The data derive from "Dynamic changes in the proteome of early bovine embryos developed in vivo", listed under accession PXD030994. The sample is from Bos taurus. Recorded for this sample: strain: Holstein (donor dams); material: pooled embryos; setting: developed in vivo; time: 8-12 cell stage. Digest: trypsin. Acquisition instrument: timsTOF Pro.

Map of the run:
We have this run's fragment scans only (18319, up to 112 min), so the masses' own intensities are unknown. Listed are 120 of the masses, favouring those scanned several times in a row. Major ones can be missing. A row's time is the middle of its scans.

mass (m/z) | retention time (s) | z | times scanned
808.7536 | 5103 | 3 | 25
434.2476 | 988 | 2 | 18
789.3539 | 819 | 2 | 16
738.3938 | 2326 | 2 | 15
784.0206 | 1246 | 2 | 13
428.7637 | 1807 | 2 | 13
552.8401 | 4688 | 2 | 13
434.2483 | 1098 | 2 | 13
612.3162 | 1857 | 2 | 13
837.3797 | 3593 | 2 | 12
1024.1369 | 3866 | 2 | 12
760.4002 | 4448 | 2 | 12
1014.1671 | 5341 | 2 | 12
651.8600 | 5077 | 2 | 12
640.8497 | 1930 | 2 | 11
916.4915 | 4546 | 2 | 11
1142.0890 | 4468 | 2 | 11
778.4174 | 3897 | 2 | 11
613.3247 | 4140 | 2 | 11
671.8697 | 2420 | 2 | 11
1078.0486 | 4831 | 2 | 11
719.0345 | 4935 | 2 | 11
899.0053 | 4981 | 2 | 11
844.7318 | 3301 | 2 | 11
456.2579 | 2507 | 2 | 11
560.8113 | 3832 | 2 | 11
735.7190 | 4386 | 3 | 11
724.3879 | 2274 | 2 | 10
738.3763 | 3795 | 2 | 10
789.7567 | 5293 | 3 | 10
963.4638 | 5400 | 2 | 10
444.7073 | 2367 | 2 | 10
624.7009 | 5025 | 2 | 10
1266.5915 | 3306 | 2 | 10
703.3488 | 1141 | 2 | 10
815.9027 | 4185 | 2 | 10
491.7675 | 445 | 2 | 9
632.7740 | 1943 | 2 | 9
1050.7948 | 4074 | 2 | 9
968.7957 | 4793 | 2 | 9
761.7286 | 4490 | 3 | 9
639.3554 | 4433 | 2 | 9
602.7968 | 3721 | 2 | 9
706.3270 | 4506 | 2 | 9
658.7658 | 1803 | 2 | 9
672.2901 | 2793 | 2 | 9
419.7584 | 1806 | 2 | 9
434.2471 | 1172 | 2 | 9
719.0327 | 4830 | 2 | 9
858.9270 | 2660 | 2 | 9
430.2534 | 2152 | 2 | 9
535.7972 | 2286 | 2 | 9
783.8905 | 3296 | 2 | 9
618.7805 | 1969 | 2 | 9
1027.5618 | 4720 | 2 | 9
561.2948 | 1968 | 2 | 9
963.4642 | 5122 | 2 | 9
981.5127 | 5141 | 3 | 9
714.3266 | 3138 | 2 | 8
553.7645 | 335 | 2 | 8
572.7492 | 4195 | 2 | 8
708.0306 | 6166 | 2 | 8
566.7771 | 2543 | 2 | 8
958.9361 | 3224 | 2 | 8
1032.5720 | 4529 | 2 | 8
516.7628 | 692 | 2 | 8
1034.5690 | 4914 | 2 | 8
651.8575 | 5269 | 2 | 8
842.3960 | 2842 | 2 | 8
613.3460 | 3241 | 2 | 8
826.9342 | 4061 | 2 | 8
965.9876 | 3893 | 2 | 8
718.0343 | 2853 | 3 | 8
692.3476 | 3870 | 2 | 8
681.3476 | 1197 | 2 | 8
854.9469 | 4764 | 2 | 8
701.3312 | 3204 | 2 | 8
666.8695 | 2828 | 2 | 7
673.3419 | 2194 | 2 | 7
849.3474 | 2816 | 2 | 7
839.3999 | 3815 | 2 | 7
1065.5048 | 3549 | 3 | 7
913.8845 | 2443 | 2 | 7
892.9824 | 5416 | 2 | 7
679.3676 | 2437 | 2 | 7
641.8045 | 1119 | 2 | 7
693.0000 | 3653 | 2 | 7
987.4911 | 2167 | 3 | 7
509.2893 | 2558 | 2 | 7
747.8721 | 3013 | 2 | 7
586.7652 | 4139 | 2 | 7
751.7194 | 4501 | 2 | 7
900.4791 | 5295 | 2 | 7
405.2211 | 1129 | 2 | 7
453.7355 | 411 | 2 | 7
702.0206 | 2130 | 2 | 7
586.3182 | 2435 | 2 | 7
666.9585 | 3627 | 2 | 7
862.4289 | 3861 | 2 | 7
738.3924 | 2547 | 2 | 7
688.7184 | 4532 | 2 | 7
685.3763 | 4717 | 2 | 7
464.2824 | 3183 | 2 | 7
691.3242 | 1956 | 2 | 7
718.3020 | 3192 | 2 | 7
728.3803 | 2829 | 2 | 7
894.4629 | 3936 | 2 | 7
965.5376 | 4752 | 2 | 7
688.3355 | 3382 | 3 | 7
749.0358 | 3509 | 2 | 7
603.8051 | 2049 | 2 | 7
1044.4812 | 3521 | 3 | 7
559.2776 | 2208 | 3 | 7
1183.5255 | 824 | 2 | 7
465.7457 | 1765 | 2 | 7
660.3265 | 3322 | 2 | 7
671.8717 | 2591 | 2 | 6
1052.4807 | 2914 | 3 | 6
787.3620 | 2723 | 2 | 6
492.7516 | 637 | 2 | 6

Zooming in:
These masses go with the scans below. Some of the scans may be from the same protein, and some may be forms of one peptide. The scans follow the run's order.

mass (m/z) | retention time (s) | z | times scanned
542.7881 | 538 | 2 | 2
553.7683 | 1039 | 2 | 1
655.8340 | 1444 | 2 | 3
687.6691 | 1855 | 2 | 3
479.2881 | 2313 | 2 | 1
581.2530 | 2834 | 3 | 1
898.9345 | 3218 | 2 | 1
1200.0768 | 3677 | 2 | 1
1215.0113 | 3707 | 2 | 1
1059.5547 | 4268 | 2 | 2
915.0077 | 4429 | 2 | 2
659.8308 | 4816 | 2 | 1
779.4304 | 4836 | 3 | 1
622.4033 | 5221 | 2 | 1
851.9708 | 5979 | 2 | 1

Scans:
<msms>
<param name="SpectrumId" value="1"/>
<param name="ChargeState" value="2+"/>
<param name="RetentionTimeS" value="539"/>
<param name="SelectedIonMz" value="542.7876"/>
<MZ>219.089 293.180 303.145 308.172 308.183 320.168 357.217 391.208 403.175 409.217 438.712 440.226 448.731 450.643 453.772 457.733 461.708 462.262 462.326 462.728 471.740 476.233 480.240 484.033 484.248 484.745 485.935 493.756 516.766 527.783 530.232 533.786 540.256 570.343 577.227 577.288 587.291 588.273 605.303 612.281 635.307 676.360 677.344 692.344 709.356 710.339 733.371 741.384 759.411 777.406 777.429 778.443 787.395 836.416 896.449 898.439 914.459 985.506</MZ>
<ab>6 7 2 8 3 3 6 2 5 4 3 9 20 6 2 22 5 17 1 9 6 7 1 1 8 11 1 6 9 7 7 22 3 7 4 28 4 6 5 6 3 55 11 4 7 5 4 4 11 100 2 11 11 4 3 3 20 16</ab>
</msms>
Ions assigned:
462.26 → y4
577.29 → y5
676.36 → y6
777.41 → y7
914.46 → y8
457.73 → y8 2+
985.51 → y9
308.17 → b3
409.22 → b4
710.34 → b7
357.22 → y3-H2O
896.45 → y8-H2O
448.73 → y8-H2O 2+
484.25 → y9-H2O 2+
484.75 → y9-NH3 2+
391.21 → b4-H2O
605.30 → b6-H2O
692.34 → b7-H2O
533.79 → parent-H2O 2+
Match: VAHTVDSLSR (99%)
Source protein: E3 ubiquitin-protein ligase UHRF1 (UHRF1, A7E320)

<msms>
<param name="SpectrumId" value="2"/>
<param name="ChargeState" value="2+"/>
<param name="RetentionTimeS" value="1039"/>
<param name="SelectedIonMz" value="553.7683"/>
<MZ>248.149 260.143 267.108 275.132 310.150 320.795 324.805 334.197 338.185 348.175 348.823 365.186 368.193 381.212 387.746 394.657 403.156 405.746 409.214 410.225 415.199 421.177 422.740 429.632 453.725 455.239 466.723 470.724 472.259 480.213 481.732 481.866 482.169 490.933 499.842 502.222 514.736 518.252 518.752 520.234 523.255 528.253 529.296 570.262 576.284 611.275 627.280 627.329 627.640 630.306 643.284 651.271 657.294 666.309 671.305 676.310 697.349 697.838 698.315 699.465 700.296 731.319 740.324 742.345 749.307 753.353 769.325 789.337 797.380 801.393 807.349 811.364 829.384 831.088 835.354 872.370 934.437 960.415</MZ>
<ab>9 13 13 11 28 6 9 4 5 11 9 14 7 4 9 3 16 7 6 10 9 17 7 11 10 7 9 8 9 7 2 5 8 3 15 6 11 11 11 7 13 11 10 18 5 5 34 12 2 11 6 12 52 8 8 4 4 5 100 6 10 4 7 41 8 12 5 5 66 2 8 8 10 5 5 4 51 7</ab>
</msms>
Ions assigned:
365.19 → y3
480.21 → y4
627.28 → y5
698.32 → y6
797.38 → y7
934.44 → y8
518.25 → y9 2+
310.15 → b3
409.21 → b4
627.33 → b6
742.35 → b7
829.38 → b8
415.20 → b8 2+
960.42 → b9
260.14 → y2-H2O
811.36 → b8-H2O
801.39 → a8
455.24 → int(HVAF)
518.75 → y9 2+ M+1
Match: ATHVAFDSMK (99%)
Source protein: 1-acylglycerol-3-phosphate O-acyltransferase 5 (AGPAT5, A0A3S5ZPU2)

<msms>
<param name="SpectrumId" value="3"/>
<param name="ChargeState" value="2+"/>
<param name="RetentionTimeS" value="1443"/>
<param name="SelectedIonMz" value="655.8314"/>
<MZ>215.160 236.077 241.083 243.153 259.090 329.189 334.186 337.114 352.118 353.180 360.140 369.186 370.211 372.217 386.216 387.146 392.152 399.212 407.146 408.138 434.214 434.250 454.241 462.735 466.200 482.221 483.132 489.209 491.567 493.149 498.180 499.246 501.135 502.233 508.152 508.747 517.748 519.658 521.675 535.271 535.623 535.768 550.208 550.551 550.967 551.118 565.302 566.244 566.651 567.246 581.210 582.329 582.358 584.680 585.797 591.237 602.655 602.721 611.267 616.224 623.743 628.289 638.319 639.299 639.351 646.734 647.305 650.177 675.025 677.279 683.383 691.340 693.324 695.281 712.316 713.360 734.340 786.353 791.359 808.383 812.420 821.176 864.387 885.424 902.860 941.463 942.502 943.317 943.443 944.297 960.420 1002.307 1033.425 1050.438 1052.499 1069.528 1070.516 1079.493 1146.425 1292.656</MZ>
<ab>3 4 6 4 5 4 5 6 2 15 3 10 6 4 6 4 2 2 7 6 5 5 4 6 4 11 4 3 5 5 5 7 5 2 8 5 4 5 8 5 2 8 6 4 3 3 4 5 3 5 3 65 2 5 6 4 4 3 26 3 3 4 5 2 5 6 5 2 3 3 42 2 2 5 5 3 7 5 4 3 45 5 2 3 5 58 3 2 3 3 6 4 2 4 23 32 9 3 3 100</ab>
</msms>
Ions assigned:
329.19 → y3
386.22 → y4
582.33 → y6
683.38 → y7
812.42 → y8
941.46 → y9
1069.53 → y10
535.27 → y10 2+
370.21 → b3
499.25 → b4
628.29 → b5
369.19 → y4-NH3
565.30 → y6-NH3
1052.50 → y10-NH3
353.18 → b3-NH3
482.22 → b4-NH3
611.27 → b5-NH3
712.32 → b6-NH3
808.38 → b7-H2O
259.09 → int(EE)
360.14 → int(EET)
387.15 → int(QEE)
Match: QLQEETPVGGPR (99%)
Source protein: NADH dehydrogenase [ubiquinone] 1 beta subcomplex subunit 9 (NDUFB9, Q02369)

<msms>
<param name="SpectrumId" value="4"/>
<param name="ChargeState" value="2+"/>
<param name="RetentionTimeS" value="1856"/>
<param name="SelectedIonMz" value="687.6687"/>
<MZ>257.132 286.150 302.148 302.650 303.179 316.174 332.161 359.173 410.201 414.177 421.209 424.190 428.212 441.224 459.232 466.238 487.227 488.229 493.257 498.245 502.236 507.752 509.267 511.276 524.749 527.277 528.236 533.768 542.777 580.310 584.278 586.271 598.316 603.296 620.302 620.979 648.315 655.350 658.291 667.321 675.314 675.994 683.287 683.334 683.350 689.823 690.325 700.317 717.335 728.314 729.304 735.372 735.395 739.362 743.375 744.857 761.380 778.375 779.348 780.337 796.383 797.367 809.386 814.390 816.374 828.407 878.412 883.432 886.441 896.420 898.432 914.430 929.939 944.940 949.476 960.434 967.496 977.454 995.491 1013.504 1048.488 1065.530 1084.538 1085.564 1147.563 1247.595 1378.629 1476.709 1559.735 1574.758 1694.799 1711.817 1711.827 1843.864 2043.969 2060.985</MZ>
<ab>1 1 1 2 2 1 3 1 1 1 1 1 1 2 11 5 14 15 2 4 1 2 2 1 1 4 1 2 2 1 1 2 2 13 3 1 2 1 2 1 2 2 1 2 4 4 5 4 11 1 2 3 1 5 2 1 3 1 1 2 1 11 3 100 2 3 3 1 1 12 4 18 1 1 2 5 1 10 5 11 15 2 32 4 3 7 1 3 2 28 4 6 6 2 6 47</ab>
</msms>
Ions assigned: no assignments
Match: unassigned

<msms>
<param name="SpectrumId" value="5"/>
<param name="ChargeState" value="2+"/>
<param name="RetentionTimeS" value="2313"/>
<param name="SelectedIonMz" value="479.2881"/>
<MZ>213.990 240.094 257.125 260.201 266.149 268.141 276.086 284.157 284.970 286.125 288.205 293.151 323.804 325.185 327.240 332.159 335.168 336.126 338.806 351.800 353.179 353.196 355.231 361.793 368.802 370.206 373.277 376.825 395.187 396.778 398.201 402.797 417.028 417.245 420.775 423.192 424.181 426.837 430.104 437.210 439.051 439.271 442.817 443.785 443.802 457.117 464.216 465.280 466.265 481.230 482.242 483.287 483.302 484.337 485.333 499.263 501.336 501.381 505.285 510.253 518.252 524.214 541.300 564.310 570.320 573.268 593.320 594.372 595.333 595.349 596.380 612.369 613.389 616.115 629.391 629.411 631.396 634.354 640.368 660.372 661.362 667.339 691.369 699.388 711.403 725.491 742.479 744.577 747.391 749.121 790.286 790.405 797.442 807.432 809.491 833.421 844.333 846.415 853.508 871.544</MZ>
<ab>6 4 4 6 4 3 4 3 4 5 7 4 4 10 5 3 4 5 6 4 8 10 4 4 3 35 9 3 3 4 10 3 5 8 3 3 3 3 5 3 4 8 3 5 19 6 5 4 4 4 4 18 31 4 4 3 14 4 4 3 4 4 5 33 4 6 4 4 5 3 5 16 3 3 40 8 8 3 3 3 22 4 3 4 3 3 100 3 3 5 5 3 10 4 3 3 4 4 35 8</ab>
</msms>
Ions assigned:
260.20 → y2
373.28 → y3
501.34 → y4
742.48 → y6
Match: GGTQLQLLK (55%); alternatively GGTLQQLLK (35%)
The order of two neighbouring residues is in doubt.
Source protein: SH3 domain-binding protein 2 (SH3BP2, A0A3Q1MIG0), if the peptide is right

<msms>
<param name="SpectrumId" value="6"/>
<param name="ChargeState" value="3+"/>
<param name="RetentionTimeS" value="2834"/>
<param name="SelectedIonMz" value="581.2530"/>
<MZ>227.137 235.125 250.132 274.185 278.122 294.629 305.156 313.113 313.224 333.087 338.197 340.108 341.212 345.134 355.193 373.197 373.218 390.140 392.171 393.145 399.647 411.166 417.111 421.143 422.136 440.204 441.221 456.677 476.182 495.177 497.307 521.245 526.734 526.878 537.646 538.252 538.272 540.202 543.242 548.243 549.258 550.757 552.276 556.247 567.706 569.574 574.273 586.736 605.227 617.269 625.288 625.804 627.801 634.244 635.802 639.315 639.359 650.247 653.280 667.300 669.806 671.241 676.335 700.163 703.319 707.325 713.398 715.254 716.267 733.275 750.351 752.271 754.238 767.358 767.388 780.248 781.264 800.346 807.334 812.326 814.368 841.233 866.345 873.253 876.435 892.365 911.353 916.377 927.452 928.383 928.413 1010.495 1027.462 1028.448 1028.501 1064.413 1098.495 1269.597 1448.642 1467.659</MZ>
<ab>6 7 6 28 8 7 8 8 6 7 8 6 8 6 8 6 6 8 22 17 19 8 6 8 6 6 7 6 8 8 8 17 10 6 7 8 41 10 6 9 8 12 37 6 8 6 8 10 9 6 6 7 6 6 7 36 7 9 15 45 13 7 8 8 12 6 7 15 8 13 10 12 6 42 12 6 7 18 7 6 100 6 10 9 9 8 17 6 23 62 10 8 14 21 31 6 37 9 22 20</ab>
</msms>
Ions assigned:
274.19 → y2
552.28 → y4
667.30 → y5
814.37 → y6
927.45 → y7
1028.50 → y8
807.33 → y13 2+
928.38 → b8
1010.50 → y8-H2O
574.27 → y9-H2O 2+
1448.64 → y12-H2O
650.25 → b6-CH4SO
911.35 → b8-NH3
586.74 → b10-H2O 2+
Match: QM[Oxidation]EDGHTLFDYDVR (99%)
Source protein: E3 ubiquitin-protein ligase UHRF1 (UHRF1, A7E320)

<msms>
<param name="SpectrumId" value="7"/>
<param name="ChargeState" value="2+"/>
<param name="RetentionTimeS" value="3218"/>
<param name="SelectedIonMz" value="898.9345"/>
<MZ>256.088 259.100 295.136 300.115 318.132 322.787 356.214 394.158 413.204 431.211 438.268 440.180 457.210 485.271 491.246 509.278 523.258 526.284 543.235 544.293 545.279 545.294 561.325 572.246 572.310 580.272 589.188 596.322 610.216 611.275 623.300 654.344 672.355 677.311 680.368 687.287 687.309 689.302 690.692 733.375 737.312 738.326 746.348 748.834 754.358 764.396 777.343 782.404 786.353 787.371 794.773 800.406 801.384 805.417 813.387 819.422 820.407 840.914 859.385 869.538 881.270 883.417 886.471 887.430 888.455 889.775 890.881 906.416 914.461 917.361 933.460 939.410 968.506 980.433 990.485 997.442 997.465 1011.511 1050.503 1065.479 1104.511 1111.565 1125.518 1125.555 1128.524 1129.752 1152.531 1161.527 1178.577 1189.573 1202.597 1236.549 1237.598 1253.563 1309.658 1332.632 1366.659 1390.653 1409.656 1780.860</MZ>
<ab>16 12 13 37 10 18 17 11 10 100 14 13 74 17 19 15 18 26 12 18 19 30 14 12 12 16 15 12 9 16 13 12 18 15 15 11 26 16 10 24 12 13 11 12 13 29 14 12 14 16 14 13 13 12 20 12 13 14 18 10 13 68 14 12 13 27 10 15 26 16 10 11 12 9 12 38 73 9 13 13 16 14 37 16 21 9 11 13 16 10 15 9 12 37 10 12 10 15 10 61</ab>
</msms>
Ions assigned:
457.21 → y3
687.31 → y5
883.42 → y7
997.47 → y8
1125.52 → y9
1253.56 → y10
1366.66 → y11
318.13 → b3
431.21 → b4
544.29 → b5
672.36 → b6
800.41 → b7
914.46 → b8
1011.51 → b9
440.18 → y3-NH3
623.30 → y5-CH4SO
819.42 → y7-CH4SO
933.46 → y8-CH4SO
980.43 → y8-NH3
1189.57 → y10-CH4SO
1236.55 → y10-NH3
300.12 → b3-H2O
413.20 → b4-H2O
526.28 → b5-H2O
654.34 → b6-H2O
782.40 → b7-H2O
356.21 → int(ELL)
394.16 → int(TEY)
737.31 → int(PVTEYM[Oxidation])
Match: STELLQQNPVTEYM[Oxidation]K (99%)
Source protein: Cullin-1 (LOC112446327, A0AAA9TP30)

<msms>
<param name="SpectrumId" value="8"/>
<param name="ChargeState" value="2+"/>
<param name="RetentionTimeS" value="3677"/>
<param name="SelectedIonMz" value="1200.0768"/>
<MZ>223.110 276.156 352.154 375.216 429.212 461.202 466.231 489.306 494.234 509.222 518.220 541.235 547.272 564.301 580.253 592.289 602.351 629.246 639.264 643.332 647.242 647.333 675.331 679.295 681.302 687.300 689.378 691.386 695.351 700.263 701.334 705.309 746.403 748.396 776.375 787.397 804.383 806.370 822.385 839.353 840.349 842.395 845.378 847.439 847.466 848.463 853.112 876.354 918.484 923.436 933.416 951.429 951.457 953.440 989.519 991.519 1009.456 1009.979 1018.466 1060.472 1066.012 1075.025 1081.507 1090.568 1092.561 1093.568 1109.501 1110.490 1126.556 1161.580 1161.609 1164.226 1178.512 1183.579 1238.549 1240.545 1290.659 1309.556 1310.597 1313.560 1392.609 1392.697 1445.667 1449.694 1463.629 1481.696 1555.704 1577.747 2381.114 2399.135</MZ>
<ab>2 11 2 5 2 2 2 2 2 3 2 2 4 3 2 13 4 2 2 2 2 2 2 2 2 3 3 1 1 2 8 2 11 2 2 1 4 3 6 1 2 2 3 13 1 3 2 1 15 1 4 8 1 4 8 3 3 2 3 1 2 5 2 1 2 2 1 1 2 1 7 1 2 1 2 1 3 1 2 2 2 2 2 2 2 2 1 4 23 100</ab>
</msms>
Ions assigned:
276.16 → y2
602.35 → y5
689.38 → y6
746.40 → y7
847.44 → y8
918.48 → y9
989.52 → y10
1090.57 → y11
1161.61 → y12
1290.66 → y13
1577.75 → y16
1075.03 → y21 2+
592.29 → b5
822.39 → b7
951.43 → b8
1109.50 → b10
1238.55 → b11
1309.56 → b12
845.38 → y17-NH3 2+
1009.98 → y20-NH3 2+
1066.01 → y21-H2O 2+
675.33 → b6-H2O
804.38 → b7-H2O
933.42 → b8-H2O
1392.61 → b13-H2O
1463.63 → b14-H2O
223.11 → a2
564.30 → a5
923.44 → a8
1081.51 → a10
2399.14 → parent
Match: SYIEVTEEGTEATAATGSNIVEK (99%)
Source protein: Serpin B7 (SERPINB7, E1BAU7)

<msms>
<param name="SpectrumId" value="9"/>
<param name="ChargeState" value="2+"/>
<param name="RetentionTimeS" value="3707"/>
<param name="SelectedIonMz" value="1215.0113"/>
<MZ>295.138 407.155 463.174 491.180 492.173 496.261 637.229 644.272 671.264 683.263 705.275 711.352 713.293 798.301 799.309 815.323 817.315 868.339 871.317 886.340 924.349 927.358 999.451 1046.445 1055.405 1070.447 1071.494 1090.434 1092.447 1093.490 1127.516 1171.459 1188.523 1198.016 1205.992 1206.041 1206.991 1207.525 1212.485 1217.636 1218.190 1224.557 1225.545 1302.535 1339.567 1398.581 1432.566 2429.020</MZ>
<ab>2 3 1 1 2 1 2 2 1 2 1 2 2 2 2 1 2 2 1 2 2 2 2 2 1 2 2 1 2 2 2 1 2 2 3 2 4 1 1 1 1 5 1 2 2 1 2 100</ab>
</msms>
Ions assigned:
496.26 → y3
711.35 → y5
999.45 → y9
1127.52 → y11
1224.56 → y12
1339.57 → y13
407.16 → b3
671.26 → b5
815.32 → b7
886.34 → b8
1090.43 → b10
1302.54 → b12
1207.53 → y12-NH3
491.18 → b4-NH3
798.30 → b7-NH3
868.34 → b8-H2O
1205.99 → parent-H2O 2+
2429.02 → parent
Match: QYDTYGSAGFDPGAGSSGQSYWK (90%)
Source protein: DnaJ homolog subfamily A member 3, mitochondrial (DNAJA3, A0AAA9U0R9)

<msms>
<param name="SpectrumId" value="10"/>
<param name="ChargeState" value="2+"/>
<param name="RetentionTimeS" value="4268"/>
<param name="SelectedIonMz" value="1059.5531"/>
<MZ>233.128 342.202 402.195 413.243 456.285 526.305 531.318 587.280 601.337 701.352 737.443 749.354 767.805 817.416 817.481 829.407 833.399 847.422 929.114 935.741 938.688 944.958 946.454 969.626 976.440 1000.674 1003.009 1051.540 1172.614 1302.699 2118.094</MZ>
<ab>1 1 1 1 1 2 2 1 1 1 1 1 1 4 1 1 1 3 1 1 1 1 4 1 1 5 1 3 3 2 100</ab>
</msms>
Ions assigned:
531.32 → y4
817.42 → y7
946.45 → y8
1172.61 → y10
1003.01 → y18 2+
342.20 → b3
413.24 → b4
847.42 → b8
944.96 → y17-NH3 2+
829.41 → b8-H2O
2118.09 → parent
Match: IVEAFGTEVLLENGDIDRK (90%)
Source protein: Dephospho-CoA kinase domain-containing protein (DCAKD, Q3ZBS0)

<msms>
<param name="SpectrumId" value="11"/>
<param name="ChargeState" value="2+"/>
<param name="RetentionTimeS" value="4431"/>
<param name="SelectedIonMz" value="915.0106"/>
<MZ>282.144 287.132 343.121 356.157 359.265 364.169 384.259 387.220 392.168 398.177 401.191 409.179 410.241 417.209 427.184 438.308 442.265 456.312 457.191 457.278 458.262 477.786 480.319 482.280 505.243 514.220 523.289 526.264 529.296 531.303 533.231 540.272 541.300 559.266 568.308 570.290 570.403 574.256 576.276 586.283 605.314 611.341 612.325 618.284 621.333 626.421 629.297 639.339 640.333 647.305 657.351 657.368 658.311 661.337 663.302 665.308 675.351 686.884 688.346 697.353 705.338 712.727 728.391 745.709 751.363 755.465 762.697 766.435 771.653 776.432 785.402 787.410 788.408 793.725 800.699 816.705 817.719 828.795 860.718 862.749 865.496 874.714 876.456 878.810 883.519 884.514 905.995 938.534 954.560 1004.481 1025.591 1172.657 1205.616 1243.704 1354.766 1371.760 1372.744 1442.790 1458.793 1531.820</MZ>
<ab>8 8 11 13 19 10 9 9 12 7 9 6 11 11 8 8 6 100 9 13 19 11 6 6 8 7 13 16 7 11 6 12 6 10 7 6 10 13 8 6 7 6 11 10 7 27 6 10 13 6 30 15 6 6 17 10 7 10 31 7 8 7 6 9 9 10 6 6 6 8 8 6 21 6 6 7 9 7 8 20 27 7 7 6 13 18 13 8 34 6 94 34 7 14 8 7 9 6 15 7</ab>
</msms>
Ions assigned:
359.27 → y3
456.31 → y4
626.42 → y6
755.47 → y7
883.52 → y8
954.56 → y9
477.79 → y9 2+
1025.59 → y10
1172.66 → y11
1243.70 → y12
1371.76 → y13
1458.79 → y14
458.26 → b5
657.35 → b7
438.31 → y4-H2O
568.31 → b6-H2O
639.34 → b7-H2O
640.33 → b7-NH3
787.41 → b8-NH3
906.00 → parent-H2O 2+
287.13 → int(ASQ)
Match: VISASQAFAAQEGLPVLK (99%)
Source protein: 1-acylglycerol-3-phosphate O-acyltransferase 5 (AGPAT5, A0A3S5ZPU2)

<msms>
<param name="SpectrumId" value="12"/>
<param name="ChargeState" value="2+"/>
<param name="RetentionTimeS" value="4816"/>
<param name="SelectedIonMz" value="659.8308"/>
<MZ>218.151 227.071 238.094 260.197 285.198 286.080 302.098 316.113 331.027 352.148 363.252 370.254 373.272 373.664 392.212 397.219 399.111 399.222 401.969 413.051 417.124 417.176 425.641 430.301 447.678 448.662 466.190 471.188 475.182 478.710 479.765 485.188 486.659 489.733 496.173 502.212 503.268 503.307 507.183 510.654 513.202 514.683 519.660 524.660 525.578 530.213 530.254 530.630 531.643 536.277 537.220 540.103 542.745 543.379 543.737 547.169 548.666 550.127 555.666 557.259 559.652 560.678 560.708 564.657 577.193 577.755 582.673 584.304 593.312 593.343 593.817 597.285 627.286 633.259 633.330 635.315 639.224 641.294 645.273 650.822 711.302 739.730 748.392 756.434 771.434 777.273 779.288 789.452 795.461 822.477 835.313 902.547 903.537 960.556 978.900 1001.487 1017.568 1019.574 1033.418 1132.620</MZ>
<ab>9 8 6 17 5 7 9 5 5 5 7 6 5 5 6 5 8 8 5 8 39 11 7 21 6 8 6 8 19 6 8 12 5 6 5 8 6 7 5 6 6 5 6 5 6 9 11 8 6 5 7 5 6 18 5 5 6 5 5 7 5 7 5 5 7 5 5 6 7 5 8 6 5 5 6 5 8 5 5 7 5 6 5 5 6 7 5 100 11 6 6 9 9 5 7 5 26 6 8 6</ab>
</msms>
Ions assigned:
260.20 → y2
430.30 → y4
543.38 → y5
789.45 → y7
902.55 → y8
1017.57 → y9
302.10 → b3
417.12 → b4
530.21 → b5
771.43 → y7-H2O
593.31 → y11-H2O 2+
399.11 → b4-H2O
502.21 → a5
650.82 → parent-H2O 2+
399.22 → int(DIGI)
417.18 → int(MDIG)
475.18 → int(DLMD)
593.82 → y11-H2O 2+ M+1
Match: DGEDLMDIGILK (99%)
Source protein: Cullin-1 (LOC112446327, A0AAA9TP30)

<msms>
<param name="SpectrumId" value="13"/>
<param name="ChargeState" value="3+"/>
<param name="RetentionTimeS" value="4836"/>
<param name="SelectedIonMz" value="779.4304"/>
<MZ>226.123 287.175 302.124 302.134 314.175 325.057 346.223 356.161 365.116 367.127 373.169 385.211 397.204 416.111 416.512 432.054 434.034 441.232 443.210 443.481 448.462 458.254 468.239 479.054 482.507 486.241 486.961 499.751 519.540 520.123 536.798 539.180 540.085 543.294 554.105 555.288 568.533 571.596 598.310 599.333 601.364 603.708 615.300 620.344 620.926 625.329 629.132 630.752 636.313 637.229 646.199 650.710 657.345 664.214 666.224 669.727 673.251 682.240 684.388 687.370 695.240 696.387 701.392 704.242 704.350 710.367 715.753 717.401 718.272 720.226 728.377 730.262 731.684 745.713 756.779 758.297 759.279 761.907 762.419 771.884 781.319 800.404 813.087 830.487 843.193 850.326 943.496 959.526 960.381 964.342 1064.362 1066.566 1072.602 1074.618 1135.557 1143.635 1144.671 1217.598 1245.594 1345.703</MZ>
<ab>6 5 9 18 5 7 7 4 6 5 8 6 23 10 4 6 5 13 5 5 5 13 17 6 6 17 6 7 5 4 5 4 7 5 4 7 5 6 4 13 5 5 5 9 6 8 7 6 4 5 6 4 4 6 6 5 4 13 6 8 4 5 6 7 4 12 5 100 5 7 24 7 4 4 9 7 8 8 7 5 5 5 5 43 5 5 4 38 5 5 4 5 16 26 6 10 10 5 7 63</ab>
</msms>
Ions assigned: no assignments
Match: unassigned

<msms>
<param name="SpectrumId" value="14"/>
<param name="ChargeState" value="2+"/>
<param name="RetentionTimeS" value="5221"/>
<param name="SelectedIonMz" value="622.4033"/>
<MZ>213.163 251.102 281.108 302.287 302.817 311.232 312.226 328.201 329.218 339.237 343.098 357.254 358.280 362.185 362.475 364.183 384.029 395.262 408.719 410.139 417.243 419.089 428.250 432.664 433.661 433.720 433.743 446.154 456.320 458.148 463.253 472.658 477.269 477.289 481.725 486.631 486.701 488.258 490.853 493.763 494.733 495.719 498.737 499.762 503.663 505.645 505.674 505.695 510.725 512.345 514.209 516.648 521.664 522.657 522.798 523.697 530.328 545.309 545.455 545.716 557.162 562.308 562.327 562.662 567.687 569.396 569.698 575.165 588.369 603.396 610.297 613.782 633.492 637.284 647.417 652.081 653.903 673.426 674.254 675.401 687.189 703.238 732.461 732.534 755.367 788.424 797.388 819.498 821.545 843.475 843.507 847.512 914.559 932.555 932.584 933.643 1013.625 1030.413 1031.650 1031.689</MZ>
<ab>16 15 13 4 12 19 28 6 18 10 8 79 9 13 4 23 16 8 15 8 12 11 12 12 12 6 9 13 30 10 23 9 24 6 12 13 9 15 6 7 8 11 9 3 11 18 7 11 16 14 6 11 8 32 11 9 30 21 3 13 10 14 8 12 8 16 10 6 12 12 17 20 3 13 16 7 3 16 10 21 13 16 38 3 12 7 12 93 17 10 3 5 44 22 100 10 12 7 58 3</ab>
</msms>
Ions assigned:
357.25 → y3
456.32 → y4
569.40 → y5
732.46 → y6
819.50 → y7
932.58 → y8
1031.65 → y9
213.16 → b2
312.23 → b3
512.35 → b5
675.40 → b6
339.24 → y3-H2O
914.56 → y8-H2O
1013.63 → y9-H2O
647.42 → a6
463.25 → int(VLSY)
477.27 → int(LSYL)
Match: LVVLSYLVPLK (99%)
Source protein: Embigin (EMB, A0AAA9SGX1)

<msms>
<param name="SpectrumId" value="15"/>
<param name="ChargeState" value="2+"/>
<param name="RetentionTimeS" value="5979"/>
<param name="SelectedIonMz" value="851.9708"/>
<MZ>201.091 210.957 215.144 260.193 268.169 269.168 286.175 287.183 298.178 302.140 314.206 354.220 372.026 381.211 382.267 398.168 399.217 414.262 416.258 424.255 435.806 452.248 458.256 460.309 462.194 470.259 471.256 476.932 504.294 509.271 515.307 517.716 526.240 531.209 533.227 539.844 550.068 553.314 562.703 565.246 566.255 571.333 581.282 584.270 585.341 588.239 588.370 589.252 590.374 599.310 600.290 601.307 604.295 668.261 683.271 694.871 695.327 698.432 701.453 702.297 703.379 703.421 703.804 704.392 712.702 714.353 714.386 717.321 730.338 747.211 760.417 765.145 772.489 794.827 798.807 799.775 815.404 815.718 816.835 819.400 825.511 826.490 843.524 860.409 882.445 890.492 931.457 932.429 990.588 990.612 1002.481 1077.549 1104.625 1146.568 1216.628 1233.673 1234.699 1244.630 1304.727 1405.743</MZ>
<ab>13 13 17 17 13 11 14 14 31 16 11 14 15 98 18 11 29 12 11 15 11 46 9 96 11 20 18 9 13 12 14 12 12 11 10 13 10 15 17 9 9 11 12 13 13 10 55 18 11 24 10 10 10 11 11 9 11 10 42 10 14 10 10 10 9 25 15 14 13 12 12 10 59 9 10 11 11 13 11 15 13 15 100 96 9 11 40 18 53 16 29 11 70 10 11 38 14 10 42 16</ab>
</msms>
Ions assigned:
260.19 → y2
460.31 → y4
588.37 → y5
701.45 → y6
772.49 → y7
843.52 → y8
990.59 → y9
1104.63 → y10
1233.67 → y11
1304.73 → y12
1405.74 → y13
703.38 → y13 2+
298.18 → b3
399.22 → b4
470.26 → b5
599.31 → b6
860.41 → b8
931.46 → b9
1002.48 → b10
571.33 → y5-NH3
825.51 → y8-H2O
826.49 → y8-NH3
1216.63 → y11-NH3
694.87 → y13-NH3 2+
381.21 → b4-H2O
452.25 → b5-H2O
581.28 → b6-H2O
695.33 → b7-H2O
286.18 → int(ALT)
314.21 → int(SLL)
462.19 → int(AENF)
Match: [Acetyl]-AALTAENFAALQSLLK (99%)
Source protein: COMM domain-containing protein 9 (COMMD9, Q2TBN5)

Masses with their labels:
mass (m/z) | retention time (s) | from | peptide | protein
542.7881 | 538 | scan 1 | VAHTVDSLSR | UHRF1
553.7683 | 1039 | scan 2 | ATHVAFDSMK | AGPAT5
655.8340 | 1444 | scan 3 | QLQEETPVGGPR | NDUFB9
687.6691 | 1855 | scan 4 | not assigned | -
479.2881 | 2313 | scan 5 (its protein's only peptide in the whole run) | GGTQLQLLK (uncertain) | SH3BP2, if the peptide is right (rests on one peptide)
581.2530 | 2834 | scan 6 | QM[Oxidation]EDGHTLFDYDVR | UHRF1
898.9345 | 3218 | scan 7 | STELLQQNPVTEYM[Oxidation]K | Cullin-1 (A0AAA9TP30)
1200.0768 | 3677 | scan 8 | SYIEVTEEGTEATAATGSNIVEK | SERPINB7
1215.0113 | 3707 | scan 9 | QYDTYGSAGFDPGAGSSGQSYWK | DNAJA3
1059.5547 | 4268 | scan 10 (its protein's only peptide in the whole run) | IVEAFGTEVLLENGDIDRK | DCAKD (rests on one peptide)
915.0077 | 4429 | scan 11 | VISASQAFAAQEGLPVLK | AGPAT5
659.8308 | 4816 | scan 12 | DGEDLMDIGILK | Cullin-1 (A0AAA9TP30)
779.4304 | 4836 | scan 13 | not assigned | -
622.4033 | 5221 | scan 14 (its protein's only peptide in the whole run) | LVVLSYLVPLK | EMB (rests on one peptide)
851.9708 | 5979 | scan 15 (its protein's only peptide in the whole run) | [Acetyl]-AALTAENFAALQSLLK | COMMD9 (rests on one peptide)

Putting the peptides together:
- Scans 1 and 6: 2 peptides of E3 ubiquitin-protein ligase UHRF1 (UHRF1, A7E320). These scans cover residues 12-21 and 51-64 of its 786 residues.
- Scans 2 and 11: 2 peptides of 1-acylglycerol-3-phosphate O-acyltransferase 5 (AGPAT5, A0A3S5ZPU2). These scans cover residues 184-201 and 210-219 of its 397 residues.
- Scans 7 and 12: 2 peptides of Cullin-1 (LOC112446327, A0AAA9TP30). These scans cover residues 98-109 and 239-253 of its 767 residues.